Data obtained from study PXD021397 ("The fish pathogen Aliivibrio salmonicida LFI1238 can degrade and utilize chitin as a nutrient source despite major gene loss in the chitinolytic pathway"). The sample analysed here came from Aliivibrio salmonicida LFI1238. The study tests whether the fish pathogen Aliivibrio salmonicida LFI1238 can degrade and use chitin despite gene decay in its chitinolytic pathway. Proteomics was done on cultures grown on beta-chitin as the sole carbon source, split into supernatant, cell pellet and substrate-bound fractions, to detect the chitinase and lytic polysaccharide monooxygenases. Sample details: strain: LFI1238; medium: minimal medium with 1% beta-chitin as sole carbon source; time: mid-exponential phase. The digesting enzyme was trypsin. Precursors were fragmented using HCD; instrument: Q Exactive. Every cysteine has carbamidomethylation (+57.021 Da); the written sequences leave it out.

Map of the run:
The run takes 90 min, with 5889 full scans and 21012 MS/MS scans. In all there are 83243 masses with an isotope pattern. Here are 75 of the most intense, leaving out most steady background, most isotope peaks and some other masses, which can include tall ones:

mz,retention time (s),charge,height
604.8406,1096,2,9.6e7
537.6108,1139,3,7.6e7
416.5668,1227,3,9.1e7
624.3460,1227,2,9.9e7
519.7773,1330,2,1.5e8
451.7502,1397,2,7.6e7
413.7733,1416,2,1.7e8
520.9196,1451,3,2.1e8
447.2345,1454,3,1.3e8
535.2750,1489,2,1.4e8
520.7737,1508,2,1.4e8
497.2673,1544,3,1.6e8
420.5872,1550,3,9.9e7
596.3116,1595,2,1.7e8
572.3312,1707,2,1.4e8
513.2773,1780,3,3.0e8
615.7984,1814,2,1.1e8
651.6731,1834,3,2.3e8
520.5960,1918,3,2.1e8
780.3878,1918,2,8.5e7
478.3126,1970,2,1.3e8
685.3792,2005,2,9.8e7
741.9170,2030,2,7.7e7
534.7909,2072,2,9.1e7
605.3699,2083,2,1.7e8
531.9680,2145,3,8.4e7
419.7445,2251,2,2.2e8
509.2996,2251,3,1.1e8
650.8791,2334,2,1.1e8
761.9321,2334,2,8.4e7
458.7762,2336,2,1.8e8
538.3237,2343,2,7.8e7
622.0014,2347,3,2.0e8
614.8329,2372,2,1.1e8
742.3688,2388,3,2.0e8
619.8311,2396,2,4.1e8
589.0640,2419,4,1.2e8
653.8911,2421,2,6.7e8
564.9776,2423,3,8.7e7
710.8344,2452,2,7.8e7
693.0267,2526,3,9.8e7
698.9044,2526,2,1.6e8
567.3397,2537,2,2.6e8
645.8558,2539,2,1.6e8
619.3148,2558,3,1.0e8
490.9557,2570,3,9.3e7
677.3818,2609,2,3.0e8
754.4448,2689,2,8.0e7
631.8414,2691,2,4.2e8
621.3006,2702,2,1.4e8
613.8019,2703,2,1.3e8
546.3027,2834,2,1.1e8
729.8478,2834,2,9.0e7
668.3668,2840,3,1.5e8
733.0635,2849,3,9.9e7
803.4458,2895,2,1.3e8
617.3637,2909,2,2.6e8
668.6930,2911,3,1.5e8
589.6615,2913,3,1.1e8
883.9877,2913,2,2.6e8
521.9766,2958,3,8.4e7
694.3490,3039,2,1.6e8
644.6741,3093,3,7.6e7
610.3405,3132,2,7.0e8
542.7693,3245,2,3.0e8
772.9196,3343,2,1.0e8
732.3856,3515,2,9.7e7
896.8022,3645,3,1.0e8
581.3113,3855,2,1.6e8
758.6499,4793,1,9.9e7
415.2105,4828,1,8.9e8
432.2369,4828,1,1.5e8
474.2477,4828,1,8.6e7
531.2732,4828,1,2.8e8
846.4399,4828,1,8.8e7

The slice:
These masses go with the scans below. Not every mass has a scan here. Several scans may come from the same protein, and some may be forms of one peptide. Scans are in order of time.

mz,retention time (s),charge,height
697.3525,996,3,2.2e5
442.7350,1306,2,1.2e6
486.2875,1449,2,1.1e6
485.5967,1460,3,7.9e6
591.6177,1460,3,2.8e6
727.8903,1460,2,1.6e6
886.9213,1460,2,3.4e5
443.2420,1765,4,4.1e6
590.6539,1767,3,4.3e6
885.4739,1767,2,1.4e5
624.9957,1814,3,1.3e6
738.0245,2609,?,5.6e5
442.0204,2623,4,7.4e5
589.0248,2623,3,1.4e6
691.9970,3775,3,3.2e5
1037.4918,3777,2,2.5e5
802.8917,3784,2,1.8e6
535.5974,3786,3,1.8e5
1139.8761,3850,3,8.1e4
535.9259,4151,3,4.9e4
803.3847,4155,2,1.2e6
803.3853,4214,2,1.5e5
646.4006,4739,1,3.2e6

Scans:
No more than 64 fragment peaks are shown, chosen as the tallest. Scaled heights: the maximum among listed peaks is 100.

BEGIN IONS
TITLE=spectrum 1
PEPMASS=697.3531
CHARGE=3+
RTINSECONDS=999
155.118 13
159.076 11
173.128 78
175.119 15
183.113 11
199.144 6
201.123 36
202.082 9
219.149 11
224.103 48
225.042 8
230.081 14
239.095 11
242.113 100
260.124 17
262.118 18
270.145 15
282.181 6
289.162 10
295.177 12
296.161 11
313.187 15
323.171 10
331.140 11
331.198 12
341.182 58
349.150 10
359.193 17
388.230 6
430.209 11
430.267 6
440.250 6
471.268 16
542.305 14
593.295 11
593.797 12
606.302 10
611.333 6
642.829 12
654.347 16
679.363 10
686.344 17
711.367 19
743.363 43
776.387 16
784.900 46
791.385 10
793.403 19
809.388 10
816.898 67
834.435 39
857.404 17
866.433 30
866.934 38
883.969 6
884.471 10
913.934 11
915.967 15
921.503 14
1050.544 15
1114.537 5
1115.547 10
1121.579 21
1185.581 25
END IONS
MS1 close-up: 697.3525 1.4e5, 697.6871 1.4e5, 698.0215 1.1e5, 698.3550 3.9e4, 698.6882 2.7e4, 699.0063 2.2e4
Plausible peptides:
  ASTVVFNSVAEKNHAM(ox)VNR, 99%
Source protein: Cystathionine beta-lyase (metC, B6EKF6)
Labelled peaks: 159.076 [b(2)], 175.119 [y(1)], 242.113 [b(3)-H2O], 260.124 [b(3)], 289.162 [y(2)], 331.140 [int(FNS-H2O)], 331.198 [a(4)], 341.182 [b(4)-H2O], 349.150 [int(FNS)], 359.193 [b(4)], 388.230 [y(3)], 440.250 [b(5)-H2O], 471.268 [y(4)-CH4SO], 542.305 [y(5)-CH4SO], 593.295 [y(10)^2], 593.797 [y(10)^2 M+1], 606.302 [y(5)], 642.829 [y(11)^2], 654.347 [y(12)-CH4SO^2], 679.363 [y(6)-CH4SO], 686.344 [y(12)^2], 743.363 [y(6)], 784.900 [y(14)-CH4SO^2], 793.403 [y(7)-CH4SO], 816.898 [y(14)^2], 834.435 [y(15)-CH4SO^2], 857.404 [y(7)], 866.433 [y(15)^2], 866.934 [y(15)^2 M+1], 883.969 [y(16)-CH4SO^2], 884.471 [y(16)-CH4SO^2 M+1], 915.967 [y(16)^2], 921.503 [y(8)-CH4SO], 1050.544 [y(9)-CH4SO], 1114.537 [y(9)], 1121.579 [y(10)-CH4SO], 1185.581 [y(10)]

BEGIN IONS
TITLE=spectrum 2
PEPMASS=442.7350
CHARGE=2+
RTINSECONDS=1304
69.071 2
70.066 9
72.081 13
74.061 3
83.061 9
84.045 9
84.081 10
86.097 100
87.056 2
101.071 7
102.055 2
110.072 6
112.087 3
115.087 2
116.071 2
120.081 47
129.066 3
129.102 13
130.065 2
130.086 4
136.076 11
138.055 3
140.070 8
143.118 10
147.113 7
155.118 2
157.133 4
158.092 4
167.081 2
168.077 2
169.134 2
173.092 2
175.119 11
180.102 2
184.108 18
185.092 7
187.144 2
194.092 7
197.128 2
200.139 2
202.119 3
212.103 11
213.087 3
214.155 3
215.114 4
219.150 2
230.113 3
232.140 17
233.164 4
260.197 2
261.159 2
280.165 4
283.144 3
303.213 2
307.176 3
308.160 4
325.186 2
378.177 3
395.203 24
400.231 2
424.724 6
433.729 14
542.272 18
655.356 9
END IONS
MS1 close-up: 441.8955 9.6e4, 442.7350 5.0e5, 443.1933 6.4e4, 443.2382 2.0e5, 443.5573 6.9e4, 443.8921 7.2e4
Plausible peptides:
  QTLFYGR, 99%
Source protein: Cystathionine beta-lyase (metC, B6EKF6)
Labelled peaks: 74.061 [T immonium], 84.045 [Q-NH3 immonium], 86.097 [L/I immonium], 101.071 [a(1)], 112.087 [R-NH3 immonium], 120.081 [F immonium], 136.076 [Y immonium], 158.092 [y(1)-NH3], 175.119 [y(1)], 202.119 [a(2)], 212.103 [b(2)-H2O], 213.087 [b(2)-NH3], 215.114 [y(2)-NH3], 230.113 [b(2)], 232.140 [y(2)], 233.164 [int(LF-CO)], 261.159 [int(LF)], 325.186 [b(3)-H2O], 378.177 [y(3)-NH3], 395.203 [y(3)], 433.729 [precursor-H2O^2], 542.272 [y(4)], 655.356 [y(5)]

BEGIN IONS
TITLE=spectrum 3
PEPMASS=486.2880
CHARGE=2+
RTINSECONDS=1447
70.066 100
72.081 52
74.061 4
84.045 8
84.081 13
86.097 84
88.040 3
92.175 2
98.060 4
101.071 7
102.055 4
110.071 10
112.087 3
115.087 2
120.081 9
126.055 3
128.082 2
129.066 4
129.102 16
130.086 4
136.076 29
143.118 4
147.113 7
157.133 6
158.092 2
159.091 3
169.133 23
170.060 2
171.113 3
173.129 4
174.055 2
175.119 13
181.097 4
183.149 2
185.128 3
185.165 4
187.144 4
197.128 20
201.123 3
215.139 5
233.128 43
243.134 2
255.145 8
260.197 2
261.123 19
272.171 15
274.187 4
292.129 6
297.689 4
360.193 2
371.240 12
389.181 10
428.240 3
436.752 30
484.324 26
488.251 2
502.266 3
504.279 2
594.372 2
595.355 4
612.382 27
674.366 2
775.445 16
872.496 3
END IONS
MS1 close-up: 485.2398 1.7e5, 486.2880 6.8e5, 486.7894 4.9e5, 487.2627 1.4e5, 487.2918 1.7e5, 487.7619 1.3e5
Plausible peptides:
  VPYQIVPR, 99%
Source protein: UDP-glucose 4-epimerase (gne, B6EHF4)
Labelled peaks: 70.066 [P immonium], 72.081 [V immonium], 84.045 [Q-NH3 immonium], 86.097 [L/I immonium], 101.071 [Q immonium], 112.087 [R-NH3 immonium], 136.076 [Y immonium], 158.092 [y(1)-NH3], 169.133 [a(2)], 175.119 [y(1)], 197.128 [b(2)], 233.128 [int(PY-CO)], 255.145 [y(2)-NH3], 261.123 [int(PY)], 272.171 [y(2)], 292.129 [int(YQ)], 360.193 [b(3)], 371.240 [y(3)], 389.181 [int(PYQ)], 428.240 [y(7)-NH3^2], 436.752 [y(7)^2], 484.324 [y(4)], 488.251 [b(4)], 502.266 [int(PYQI)], 504.279 [int(YQIV)], 595.355 [y(5)-NH3], 612.382 [y(5)], 775.445 [y(6)], 872.496 [y(7)]

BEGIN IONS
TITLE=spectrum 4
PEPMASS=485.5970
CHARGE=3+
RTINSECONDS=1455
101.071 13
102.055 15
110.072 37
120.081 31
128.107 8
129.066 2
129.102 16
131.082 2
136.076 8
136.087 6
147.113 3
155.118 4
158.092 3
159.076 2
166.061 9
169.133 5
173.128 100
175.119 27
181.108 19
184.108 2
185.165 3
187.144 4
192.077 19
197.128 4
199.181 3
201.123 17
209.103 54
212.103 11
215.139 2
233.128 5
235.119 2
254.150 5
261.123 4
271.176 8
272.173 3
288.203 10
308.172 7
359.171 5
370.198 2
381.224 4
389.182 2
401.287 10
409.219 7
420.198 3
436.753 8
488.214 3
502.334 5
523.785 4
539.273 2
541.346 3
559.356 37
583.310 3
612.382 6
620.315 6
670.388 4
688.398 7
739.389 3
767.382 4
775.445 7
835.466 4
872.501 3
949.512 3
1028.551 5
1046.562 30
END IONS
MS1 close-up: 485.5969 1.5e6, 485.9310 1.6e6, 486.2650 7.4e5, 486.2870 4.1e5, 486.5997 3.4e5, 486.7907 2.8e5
Plausible peptides:
  TVAHPNFEGTLIR, 99%
Source protein: Cystathionine beta-lyase (metC, B6EKF6)
Labelled peaks: 102.055 [E immonium], 110.072 [H immonium], 120.081 [F immonium], 131.082 [int(GT-CO)], 158.092 [y(1)-NH3], 159.076 [int(GT)], 173.128 [a(2)], 175.119 [y(1)], 181.108 [int(AH-CO)], 184.108 [int(PN-CO)], 187.144 [int(TL-CO)], 197.128 [int(TL-H2O)], 201.123 [b(2)], 209.103 [int(AH)], 212.103 [int(PN)], 215.139 [int(TL)], 235.119 [int(HP)], 254.150 [b(3)-H2O], 271.176 [y(2)-NH3], 288.203 [y(2)], 308.172 [int(VAH)], 359.171 [int(PNF)], 381.224 [a(4)], 401.287 [y(3)], 409.219 [b(4)], 420.198 [int(AHPN)], 488.214 [int(PNFE)], 502.334 [y(4)], 523.785 [y(9)^2], 541.346 [y(5)-H2O], 559.356 [y(5)], 583.310 [y(10)-H2O^2], 620.315 [b(6)], 670.388 [y(6)-H2O], 688.398 [y(6)], 739.389 [a(7)], 767.382 [b(7)], 835.466 [y(7)], 949.512 [y(8)], 1028.551 [y(9)-H2O], 1046.562 [y(9)]

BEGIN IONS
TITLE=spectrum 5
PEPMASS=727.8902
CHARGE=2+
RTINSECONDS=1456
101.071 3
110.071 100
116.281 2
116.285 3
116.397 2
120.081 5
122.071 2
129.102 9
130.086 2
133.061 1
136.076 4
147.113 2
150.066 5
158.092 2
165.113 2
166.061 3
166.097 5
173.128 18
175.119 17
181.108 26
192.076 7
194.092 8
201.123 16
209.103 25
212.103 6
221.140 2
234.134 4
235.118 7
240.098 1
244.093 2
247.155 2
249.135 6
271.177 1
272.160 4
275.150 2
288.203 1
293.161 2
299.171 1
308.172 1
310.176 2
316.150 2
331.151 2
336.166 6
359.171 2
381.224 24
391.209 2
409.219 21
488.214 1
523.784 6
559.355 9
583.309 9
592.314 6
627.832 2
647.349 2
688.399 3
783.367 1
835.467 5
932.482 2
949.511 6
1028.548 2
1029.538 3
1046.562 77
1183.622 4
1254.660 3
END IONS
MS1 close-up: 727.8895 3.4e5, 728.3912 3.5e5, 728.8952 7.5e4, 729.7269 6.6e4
Same neutral mass as scan 4, in a different charge state and at about the same time. The peaks in common include scan 4's y(1), y(2), y(5), y(6), y(7), y(8), y(9) and y(9)^2.
Plausible peptides:
  TVAHPNFEGTLIR, 99%
Source protein: Cystathionine beta-lyase (metC, B6EKF6)
Labelled peaks: 110.071 [H immonium], 120.081 [F immonium], 158.092 [y(1)-NH3], 173.128 [a(2)], 175.119 [y(1)], 181.108 [int(AH-CO)], 201.123 [b(2)], 209.103 [int(AH)], 212.103 [int(PN)], 235.118 [int(HP)], 271.177 [y(2)-NH3], 272.160 [b(3)], 288.203 [y(2)], 308.172 [int(VAH)], 359.171 [int(PNF)], 381.224 [a(4)], 391.209 [b(4)-H2O], 409.219 [b(4)], 488.214 [int(PNFE)], 523.784 [y(9)^2], 559.355 [y(5)], 583.309 [y(10)-H2O^2], 592.314 [y(10)^2], 627.832 [y(11)^2], 688.399 [y(6)], 835.467 [y(7)], 932.482 [y(8)-NH3], 949.511 [y(8)], 1028.548 [y(9)-H2O], 1029.538 [y(9)-NH3], 1046.562 [y(9)], 1183.622 [y(10)], 1254.660 [y(11)]

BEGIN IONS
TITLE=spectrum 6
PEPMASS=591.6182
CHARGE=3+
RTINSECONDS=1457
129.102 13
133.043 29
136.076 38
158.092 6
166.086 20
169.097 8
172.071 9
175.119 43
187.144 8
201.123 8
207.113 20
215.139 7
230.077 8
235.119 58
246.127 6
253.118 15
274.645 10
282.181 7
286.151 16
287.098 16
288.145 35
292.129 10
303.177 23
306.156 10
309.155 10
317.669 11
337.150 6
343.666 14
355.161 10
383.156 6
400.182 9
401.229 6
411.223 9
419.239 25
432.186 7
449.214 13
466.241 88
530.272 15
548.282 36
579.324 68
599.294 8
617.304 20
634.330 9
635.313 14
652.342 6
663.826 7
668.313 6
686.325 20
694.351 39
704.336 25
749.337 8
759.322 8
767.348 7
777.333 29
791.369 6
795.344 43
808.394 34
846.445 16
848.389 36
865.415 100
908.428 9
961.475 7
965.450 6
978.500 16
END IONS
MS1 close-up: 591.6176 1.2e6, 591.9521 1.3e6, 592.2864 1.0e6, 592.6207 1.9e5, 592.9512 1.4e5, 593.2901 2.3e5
Plausible peptides:
  HPALESCLGNDIYQR, 99%
Source protein: Cystathionine beta-lyase (metC, B6EKF6)
Labelled peaks: 133.043 [C(cam) immonium], 136.076 [Y immonium], 158.092 [y(1)-NH3], 169.097 [int(PA)], 172.071 [int(GN)], 175.119 [y(1)], 230.077 [int(ND)], 235.119 [b(2)], 274.645 [b(5)^2], 282.181 [int(PAL)], 286.151 [y(2)-NH3], 287.098 [int(GND)], 288.145 [b(3)-H2O], 292.129 [int(YQ)], 303.177 [y(2)], 306.156 [b(3)], 309.155 [b(6)-H2O^2], 400.182 [int(LGND)], 401.229 [b(4)-H2O], 411.223 [int(PALE)], 419.239 [b(4)], 449.214 [y(3)-NH3], 466.241 [y(3)], 530.272 [b(5)-H2O], 548.282 [b(5)], 579.324 [y(4)], 617.304 [b(6)-H2O], 635.313 [b(6)], 694.351 [y(5)], 767.348 [a(7)], 777.333 [b(7)-H2O], 791.369 [y(6)-NH3], 795.344 [b(7)], 808.394 [y(6)], 848.389 [y(7)-NH3], 865.415 [y(7)], 908.428 [b(8)], 961.475 [y(8)-NH3], 965.450 [b(9)], 978.500 [y(8)]

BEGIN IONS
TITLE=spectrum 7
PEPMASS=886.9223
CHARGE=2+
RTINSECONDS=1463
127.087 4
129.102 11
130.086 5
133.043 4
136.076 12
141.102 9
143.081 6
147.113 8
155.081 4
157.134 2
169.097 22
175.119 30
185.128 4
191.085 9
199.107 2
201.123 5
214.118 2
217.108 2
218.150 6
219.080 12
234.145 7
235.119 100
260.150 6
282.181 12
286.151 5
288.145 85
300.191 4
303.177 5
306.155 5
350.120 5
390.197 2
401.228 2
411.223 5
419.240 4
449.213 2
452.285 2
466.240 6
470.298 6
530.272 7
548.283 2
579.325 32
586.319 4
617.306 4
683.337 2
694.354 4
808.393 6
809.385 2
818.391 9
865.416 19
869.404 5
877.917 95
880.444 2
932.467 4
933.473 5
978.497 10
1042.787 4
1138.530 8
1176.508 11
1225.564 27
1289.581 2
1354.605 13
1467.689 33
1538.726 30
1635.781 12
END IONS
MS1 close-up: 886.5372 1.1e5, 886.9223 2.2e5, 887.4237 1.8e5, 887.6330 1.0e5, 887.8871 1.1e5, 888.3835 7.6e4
Same neutral mass as scan 6, at another charge and at about the same time. Shared peaks include that scan's y(1), y(2), y(3), y(4), y(5), y(6), y(7) and y(8).
Plausible peptides:
  HPALESCLGNDIYQR, 99%
Source protein: Cystathionine beta-lyase (metC, B6EKF6)
Labelled peaks: 133.043 [C(cam) immonium], 136.076 [Y immonium], 141.102 [int(PA-CO)], 157.134 [int(AL-CO)], 169.097 [int(PA)], 175.119 [y(1)], 185.128 [int(AL)], 217.108 [b(2)-H2O], 235.119 [b(2)], 282.181 [int(PAL)], 286.151 [y(2)-NH3], 288.145 [b(3)-H2O], 303.177 [y(2)], 306.155 [b(3)], 401.228 [b(4)-H2O], 411.223 [int(PALE)], 419.240 [b(4)], 449.213 [y(3)-NH3], 466.240 [y(3)], 530.272 [b(5)-H2O], 548.283 [b(5)], 579.325 [y(4)], 617.306 [b(6)-H2O], 694.354 [y(5)], 808.393 [y(6)], 809.385 [y(14)-H2O^2], 818.391 [y(14)^2], 865.416 [y(7)], 877.917 [precursor-H2O^2], 978.497 [y(8)], 1138.530 [y(9)], 1176.508 [b(11)-H2O], 1225.564 [y(10)], 1354.605 [y(11)], 1467.689 [y(12)], 1538.726 [y(13)], 1635.781 [y(14)]

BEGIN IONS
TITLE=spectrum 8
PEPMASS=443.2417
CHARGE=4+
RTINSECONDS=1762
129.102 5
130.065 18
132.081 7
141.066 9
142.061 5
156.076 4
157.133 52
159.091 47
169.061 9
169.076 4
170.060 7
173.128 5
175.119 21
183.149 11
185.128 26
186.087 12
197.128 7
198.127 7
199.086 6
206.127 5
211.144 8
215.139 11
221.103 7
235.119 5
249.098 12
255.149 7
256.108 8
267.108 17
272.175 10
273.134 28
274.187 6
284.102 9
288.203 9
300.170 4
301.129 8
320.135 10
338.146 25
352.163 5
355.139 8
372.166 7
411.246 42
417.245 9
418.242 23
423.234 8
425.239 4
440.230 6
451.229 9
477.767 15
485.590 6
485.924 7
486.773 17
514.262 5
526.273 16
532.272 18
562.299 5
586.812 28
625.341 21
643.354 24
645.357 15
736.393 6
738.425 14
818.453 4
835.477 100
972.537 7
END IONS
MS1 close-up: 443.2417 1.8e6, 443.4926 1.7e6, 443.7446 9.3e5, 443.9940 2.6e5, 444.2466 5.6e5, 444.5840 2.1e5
Plausible peptides:
  IANWLAEHPLVDHVR, 99%
Source protein: Cystathionine beta-lyase (metC, B6EKF6)
Labelled peaks: 157.133 [a(2)], 159.091 [W immonium], 175.119 [y(1)], 183.149 [int(PL-CO)], 185.128 [b(2)], 186.087 [int(AN)], 206.127 [y(3)^2], 211.144 [int(PL)], 235.119 [int(HP)], 249.098 [int(EH-H2O)], 267.108 [int(EH)], 272.175 [int(WL-CO)], 273.134 [int(NW-CO)], 274.187 [y(2)], 300.170 [int(WL)], 301.129 [int(NW)], 320.135 [int(AEH-H2O)], 338.146 [int(AEH)], 352.163 [int(VDH)], 372.166 [int(ANW)], 411.246 [y(3)], 418.242 [y(7)^2], 425.239 [int(PLVD)], 451.229 [int(LAEH)], 477.767 [y(8)-H2O^2], 486.773 [y(8)^2], 526.273 [y(4)], 562.299 [int(PLVDH)], 586.812 [y(10)^2], 625.341 [y(5)], 643.354 [y(11)^2], 736.393 [y(12)^2], 738.425 [y(6)], 818.453 [y(7)-NH3], 835.477 [y(7)], 972.537 [y(8)]

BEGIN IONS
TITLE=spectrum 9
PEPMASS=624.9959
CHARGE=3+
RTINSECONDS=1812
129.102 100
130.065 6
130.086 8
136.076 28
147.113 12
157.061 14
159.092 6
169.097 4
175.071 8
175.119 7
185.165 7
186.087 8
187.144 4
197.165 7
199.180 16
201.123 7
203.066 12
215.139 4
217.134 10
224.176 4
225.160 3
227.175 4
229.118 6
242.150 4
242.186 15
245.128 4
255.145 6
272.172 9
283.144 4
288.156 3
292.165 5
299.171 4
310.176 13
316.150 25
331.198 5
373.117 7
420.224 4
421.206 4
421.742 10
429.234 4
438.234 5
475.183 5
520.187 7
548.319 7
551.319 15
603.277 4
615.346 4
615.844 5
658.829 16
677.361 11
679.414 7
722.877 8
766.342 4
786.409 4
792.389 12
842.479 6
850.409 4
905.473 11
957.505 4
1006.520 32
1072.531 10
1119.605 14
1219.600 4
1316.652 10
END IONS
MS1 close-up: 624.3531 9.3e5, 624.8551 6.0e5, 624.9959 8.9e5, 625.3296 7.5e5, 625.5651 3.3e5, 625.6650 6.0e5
Plausible peptides: no peptide assigned

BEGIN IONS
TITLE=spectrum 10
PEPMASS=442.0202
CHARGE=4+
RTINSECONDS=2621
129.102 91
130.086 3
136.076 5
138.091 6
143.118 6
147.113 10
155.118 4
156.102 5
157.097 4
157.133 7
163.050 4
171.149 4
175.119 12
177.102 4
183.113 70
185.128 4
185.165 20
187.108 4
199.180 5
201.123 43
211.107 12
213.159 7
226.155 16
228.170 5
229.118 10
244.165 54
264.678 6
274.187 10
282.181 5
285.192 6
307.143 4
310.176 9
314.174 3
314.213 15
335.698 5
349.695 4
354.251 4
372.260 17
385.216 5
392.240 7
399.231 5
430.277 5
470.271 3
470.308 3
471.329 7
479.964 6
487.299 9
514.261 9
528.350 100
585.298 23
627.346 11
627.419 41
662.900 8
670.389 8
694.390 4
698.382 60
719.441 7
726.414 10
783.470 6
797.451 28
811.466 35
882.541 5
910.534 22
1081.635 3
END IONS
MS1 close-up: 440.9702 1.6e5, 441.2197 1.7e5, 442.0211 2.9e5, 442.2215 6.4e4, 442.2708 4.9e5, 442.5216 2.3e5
Plausible peptides:
  EVVLDRIEALVGVKPK, 99%
Source protein: UDP-glucose 4-epimerase (gne, B6EHF4)
Labelled peaks: 129.102 [y(1)-H2O], 130.086 [y(1)-NH3], 147.113 [y(1)], 201.123 [a(2)], 211.107 [b(2)-H2O], 226.155 [y(2)-H2O], 229.118 [b(2)], 244.165 [y(2)], 264.678 [y(5)^2], 285.192 [int(GVK)], 310.176 [b(3)-H2O], 314.174 [int(IEA)], 314.213 [y(6)^2], 354.251 [y(3)-H2O], 372.260 [y(3)], 385.216 [int(LDR)], 470.271 [int(RIEA)], 471.329 [y(4)], 479.964 [y(13)^3], 514.261 [int(DRIE)], 528.350 [y(5)], 627.419 [y(6)], 662.900 [y(12)^2], 694.390 [b(6)-H2O], 719.441 [y(13)^2]

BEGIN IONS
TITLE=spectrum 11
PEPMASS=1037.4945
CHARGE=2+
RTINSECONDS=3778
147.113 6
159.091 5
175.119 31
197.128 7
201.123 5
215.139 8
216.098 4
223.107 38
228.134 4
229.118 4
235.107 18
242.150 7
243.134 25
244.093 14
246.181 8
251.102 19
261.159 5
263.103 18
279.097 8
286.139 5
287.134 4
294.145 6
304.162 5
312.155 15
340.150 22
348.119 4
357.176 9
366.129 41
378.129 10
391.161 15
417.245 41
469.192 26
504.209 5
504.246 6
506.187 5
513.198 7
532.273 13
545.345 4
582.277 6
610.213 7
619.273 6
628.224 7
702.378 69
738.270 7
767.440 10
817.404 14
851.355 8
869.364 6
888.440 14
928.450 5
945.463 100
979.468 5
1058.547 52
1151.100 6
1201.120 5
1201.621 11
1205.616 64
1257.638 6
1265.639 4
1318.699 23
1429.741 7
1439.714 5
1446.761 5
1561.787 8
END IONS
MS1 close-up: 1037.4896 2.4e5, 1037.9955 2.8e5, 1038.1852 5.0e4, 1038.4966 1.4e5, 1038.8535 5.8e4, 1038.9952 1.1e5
Plausible peptides:
  SYDFDQLFIGADGIDLER, 99%
Source protein: Glucitol operon repressor (VSAL_I2823, B6EN89)
Labelled peaks: 175.119 [y(1)], 201.123 [int(ID-CO)], 215.139 [int(LE-CO)], 216.098 [int(DQ-CO)], 223.107 [a(2)], 229.118 [int(ID)], 235.107 [int(DF-CO)], 242.150 [int(QL)], 243.134 [int(LE)], 244.093 [int(DQ)], 251.102 [b(2)], 261.159 [int(LF)], 263.103 [int(DF)], 279.097 [int(YD)], 286.139 [int(DGI)], 287.134 [y(2)-NH3], 304.162 [y(2)], 348.119 [b(3)-H2O], 357.176 [int(DQL)], 366.129 [b(3)], 378.129 [int(DFD)], 391.161 [int(FDQ)], 417.245 [y(3)], 504.246 [int(FDQL)], 506.187 [int(DFDQ)], 513.198 [b(4)], 532.273 [y(4)], 610.213 [b(5)-H2O], 628.224 [b(5)], 702.378 [y(6)], 738.270 [b(6)-H2O], 817.404 [y(7)], 851.355 [b(7)-H2O], 869.364 [b(7)], 888.440 [y(8)], 945.463 [y(9)], 1058.547 [y(10)], 1205.616 [y(11)], 1318.699 [y(12)], 1429.741 [y(13)-NH3], 1446.761 [y(13)], 1561.787 [y(14)]

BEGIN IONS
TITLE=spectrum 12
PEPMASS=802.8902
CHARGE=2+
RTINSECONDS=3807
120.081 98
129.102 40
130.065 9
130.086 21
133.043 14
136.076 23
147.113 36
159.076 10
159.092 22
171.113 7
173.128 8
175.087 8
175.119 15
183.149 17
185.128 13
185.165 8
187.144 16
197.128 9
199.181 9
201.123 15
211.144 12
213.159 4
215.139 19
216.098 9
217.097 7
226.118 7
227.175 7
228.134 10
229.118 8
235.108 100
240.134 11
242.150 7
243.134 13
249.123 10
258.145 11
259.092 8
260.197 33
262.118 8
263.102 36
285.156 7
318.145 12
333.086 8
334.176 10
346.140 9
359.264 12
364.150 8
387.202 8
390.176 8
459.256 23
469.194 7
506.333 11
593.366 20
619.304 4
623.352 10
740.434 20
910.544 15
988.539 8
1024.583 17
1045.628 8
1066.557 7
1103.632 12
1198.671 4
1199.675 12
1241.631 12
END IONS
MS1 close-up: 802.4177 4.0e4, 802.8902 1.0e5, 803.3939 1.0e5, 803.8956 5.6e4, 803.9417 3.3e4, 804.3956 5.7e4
Plausible peptides:
  DFTGCNGLFSFVLK, 99%
Source protein: Cystathionine beta-lyase (metC, B6EKF6)
Labelled peaks: 120.081 [F immonium], 129.102 [y(1)-H2O], 130.086 [y(1)-NH3], 133.043 [C(cam) immonium], 147.113 [y(1)], 159.076 [int(TG)], 171.113 [int(GL)], 185.165 [int(VL-CO)], 213.159 [int(VL)], 235.108 [a(2)], 249.123 [int(FT)], 260.197 [y(2)], 263.102 [b(2)], 285.156 [int(NGL)], 334.176 [int(SFV)], 346.140 [b(3)-H2O], 359.264 [y(3)], 364.150 [b(3)], 506.333 [y(4)], 593.366 [y(5)], 740.434 [y(6)], 910.544 [y(8)], 1024.583 [y(9)], 1241.631 [y(11)]

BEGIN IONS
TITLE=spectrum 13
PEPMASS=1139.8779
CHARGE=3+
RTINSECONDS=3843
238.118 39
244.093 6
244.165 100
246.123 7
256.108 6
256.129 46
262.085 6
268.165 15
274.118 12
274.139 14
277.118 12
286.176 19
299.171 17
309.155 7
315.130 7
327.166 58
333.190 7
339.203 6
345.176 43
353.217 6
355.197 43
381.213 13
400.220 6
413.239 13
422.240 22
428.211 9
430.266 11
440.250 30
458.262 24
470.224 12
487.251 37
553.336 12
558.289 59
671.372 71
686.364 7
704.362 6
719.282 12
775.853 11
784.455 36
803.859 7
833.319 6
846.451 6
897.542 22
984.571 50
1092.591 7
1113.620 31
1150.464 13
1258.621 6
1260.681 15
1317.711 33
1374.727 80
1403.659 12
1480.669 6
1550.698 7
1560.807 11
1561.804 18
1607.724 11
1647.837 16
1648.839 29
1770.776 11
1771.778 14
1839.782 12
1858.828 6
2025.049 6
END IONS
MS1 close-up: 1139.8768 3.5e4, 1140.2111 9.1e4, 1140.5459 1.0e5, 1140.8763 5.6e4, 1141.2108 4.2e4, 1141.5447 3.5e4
Plausible peptides:
  ATTALLDSMTHFNM(ox)GYSWGGFESLILANEPK, 95%
Source protein: Cystathionine beta-lyase (metC, B6EKF6)
Labelled peaks: 244.093 [int(NE)], 244.165 [y(2)], 246.123 [int(SW-CO)], 256.108 [int(SW-H2O)], 256.129 [b(3)-H2O], 262.085 [int(NM(ox))], 268.165 [int(TAL-H2O)], 274.118 [int(SW)], 274.139 [b(3)], 277.118 [int(FE)], 286.176 [int(TAL)], 299.171 [int(LAN)], 315.130 [int(ANE)], 327.166 [b(4)-H2O], 345.176 [b(4)], 355.197 [y(3)-H2O], 413.239 [int(ALLD)], 428.211 [int(LANE)], 430.266 [a(5)], 440.250 [b(5)-H2O], 458.262 [b(5)], 470.224 [y(4)-NH3], 487.251 [y(4)], 553.336 [b(6)-H2O], 558.289 [y(5)], 671.372 [y(6)], 775.853 [b(14)^2], 784.455 [y(7)], 897.542 [y(8)], 984.571 [y(9)], 1113.620 [y(10)], 1260.681 [y(11)], 1317.711 [y(12)], 1374.727 [y(13)], 1403.659 [b(13)], 1480.669 [y(26)^2], 1550.698 [b(14)], 1560.807 [y(14)], 1561.804 [y(14) M+1], 1607.724 [b(15)], 1647.837 [y(15)], 1648.839 [y(15) M+1], 1770.776 [b(16)], 1771.778 [b(16) M+1]

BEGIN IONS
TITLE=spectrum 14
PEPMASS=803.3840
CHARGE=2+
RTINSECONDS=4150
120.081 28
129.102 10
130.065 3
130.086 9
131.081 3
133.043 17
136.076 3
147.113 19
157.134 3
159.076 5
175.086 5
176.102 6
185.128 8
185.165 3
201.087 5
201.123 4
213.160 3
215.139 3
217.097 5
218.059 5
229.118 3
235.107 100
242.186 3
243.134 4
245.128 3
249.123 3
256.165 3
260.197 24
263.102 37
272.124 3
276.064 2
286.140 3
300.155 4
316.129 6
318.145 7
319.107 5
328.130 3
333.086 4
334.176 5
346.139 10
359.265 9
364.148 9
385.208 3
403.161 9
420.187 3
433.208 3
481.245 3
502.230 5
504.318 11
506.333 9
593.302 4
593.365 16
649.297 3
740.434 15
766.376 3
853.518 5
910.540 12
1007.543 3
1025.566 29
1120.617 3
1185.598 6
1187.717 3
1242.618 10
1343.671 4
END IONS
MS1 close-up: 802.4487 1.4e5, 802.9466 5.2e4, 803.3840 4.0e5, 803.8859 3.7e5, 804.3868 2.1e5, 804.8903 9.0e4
Compared with scan 12, the neutral mass is about 0.99 Da heavier. Recurring here: scan 12's b(3), y(1), y(2), y(3), y(4), y(5), y(6) and y(8). Moved by the same mass: that scan's y(9) to 1025.566, y(11) to 1242.618.
Plausible peptides:
  DFTGCN(deam)GLFSFVLK, 99%
Source protein: Cystathionine beta-lyase (metC, B6EKF6)
Labelled peaks: 120.081 [F immonium], 129.102 [y(1)-H2O], 130.086 [y(1)-NH3], 131.081 [int(TG-CO)], 133.043 [C(cam) immonium], 147.113 [y(1)], 159.076 [int(TG)], 185.165 [int(VL-CO)], 213.160 [int(VL)], 218.059 [int(GC)], 235.107 [a(2)], 242.186 [y(2)-H2O], 249.123 [int(FT)], 260.197 [y(2)], 263.102 [b(2)], 276.064 [int(CN(deam))], 286.140 [int(N(deam)GL)], 319.107 [int(TGC)], 333.086 [int(GCN(deam))], 334.176 [int(SFV)], 346.139 [b(3)-H2O], 359.265 [y(3)], 364.148 [b(3)], 403.161 [b(4)-H2O], 433.208 [int(N(deam)GLF)], 481.245 [int(FSFV)], 506.333 [y(4)], 593.302 [y(10)^2], 593.365 [y(5)], 740.434 [y(6)], 853.518 [y(7)], 910.540 [y(8)], 1025.566 [y(9)], 1185.598 [y(10)], 1242.618 [y(11)], 1343.671 [y(12)]

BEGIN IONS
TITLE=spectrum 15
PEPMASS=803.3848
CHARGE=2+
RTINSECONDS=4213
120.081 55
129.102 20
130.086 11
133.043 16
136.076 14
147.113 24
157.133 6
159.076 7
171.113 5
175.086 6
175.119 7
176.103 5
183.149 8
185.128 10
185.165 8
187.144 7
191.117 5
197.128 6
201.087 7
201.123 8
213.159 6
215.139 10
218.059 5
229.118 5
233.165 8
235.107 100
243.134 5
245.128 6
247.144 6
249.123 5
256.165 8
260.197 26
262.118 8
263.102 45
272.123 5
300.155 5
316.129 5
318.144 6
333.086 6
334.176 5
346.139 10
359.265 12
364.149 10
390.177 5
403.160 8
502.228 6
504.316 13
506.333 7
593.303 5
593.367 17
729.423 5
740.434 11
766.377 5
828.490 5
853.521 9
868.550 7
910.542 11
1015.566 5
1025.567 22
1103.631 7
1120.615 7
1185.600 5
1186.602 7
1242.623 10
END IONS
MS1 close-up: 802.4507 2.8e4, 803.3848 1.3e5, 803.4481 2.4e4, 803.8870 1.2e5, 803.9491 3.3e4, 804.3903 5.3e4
The same precursor as scan 14. Shared peaks include that scan's y(5), y(6), y(7), y(8), y(9), y(10), y(10)^2 and y(11).
Plausible peptides:
  DFTGCN(deam)GLFSFVLK, 99%
Source protein: Cystathionine beta-lyase (metC, B6EKF6)
Labelled peaks: 120.081 [F immonium], 129.102 [y(1)-H2O], 130.086 [y(1)-NH3], 133.043 [C(cam) immonium], 147.113 [y(1)], 159.076 [int(TG)], 171.113 [int(GL)], 185.165 [int(VL-CO)], 213.159 [int(VL)], 218.059 [int(GC)], 235.107 [a(2)], 247.144 [int(FV)], 249.123 [int(FT)], 260.197 [y(2)], 263.102 [b(2)], 333.086 [int(GCN(deam))], 334.176 [int(SFV)], 346.139 [b(3)-H2O], 359.265 [y(3)], 364.149 [b(3)], 403.160 [b(4)-H2O], 506.333 [y(4)], 593.303 [y(10)^2], 593.367 [y(5)], 740.434 [y(6)], 853.521 [y(7)], 910.542 [y(8)], 1025.567 [y(9)], 1185.600 [y(10)], 1186.602 [y(10) M+1], 1242.623 [y(11)]

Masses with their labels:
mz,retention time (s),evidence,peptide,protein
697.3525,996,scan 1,ASTVVFNSVAEKNHAM(ox)VNR,metC
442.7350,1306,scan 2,QTLFYGR,metC
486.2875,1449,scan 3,VPYQIVPR,gne
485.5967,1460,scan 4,TVAHPNFEGTLIR,metC
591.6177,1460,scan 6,HPALESCLGNDIYQR,metC
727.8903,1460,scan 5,TVAHPNFEGTLIR,metC
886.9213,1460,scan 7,HPALESCLGNDIYQR,metC
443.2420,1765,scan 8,IANWLAEHPLVDHVR,metC
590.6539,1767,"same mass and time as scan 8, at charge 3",IANWLAEHPLVDHVR,metC
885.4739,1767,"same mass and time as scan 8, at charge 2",IANWLAEHPLVDHVR,metC
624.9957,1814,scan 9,no label,-
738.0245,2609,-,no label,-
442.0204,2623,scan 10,EVVLDRIEALVGVKPK,gne
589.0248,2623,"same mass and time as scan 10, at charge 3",EVVLDRIEALVGVKPK,gne
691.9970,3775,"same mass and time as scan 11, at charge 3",SYDFDQLFIGADGIDLER,Glucitol operon repressor (B6EN89)
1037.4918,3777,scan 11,SYDFDQLFIGADGIDLER,Glucitol operon repressor (B6EN89)
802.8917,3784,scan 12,DFTGCNGLFSFVLK,metC
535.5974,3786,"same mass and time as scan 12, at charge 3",DFTGCNGLFSFVLK,metC
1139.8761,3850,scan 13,ATTALLDSMTHFNM(ox)GYSWGGFESLILANEPK,metC
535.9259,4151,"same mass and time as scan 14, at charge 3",DFTGCN(deam)GLFSFVLK,metC
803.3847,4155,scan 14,DFTGCN(deam)GLFSFVLK,metC
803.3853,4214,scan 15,DFTGCN(deam)GLFSFVLK,metC
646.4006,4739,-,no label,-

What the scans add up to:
- Scans 1, 2, 4, 5, 6, 7, 8, 12, 13, 14 and 15: 7 peptides of Cystathionine beta-lyase (metC, B6EKF6). These scans cover residues 30-48, 51-57, 270-313, 319-349 and 356-368 of its 396 residues.
- Scans 3 and 10: 2 peptides of UDP-glucose 4-epimerase (gne, B6EHF4). These scans cover residues 38-53 and 283-290 of its 335 residues.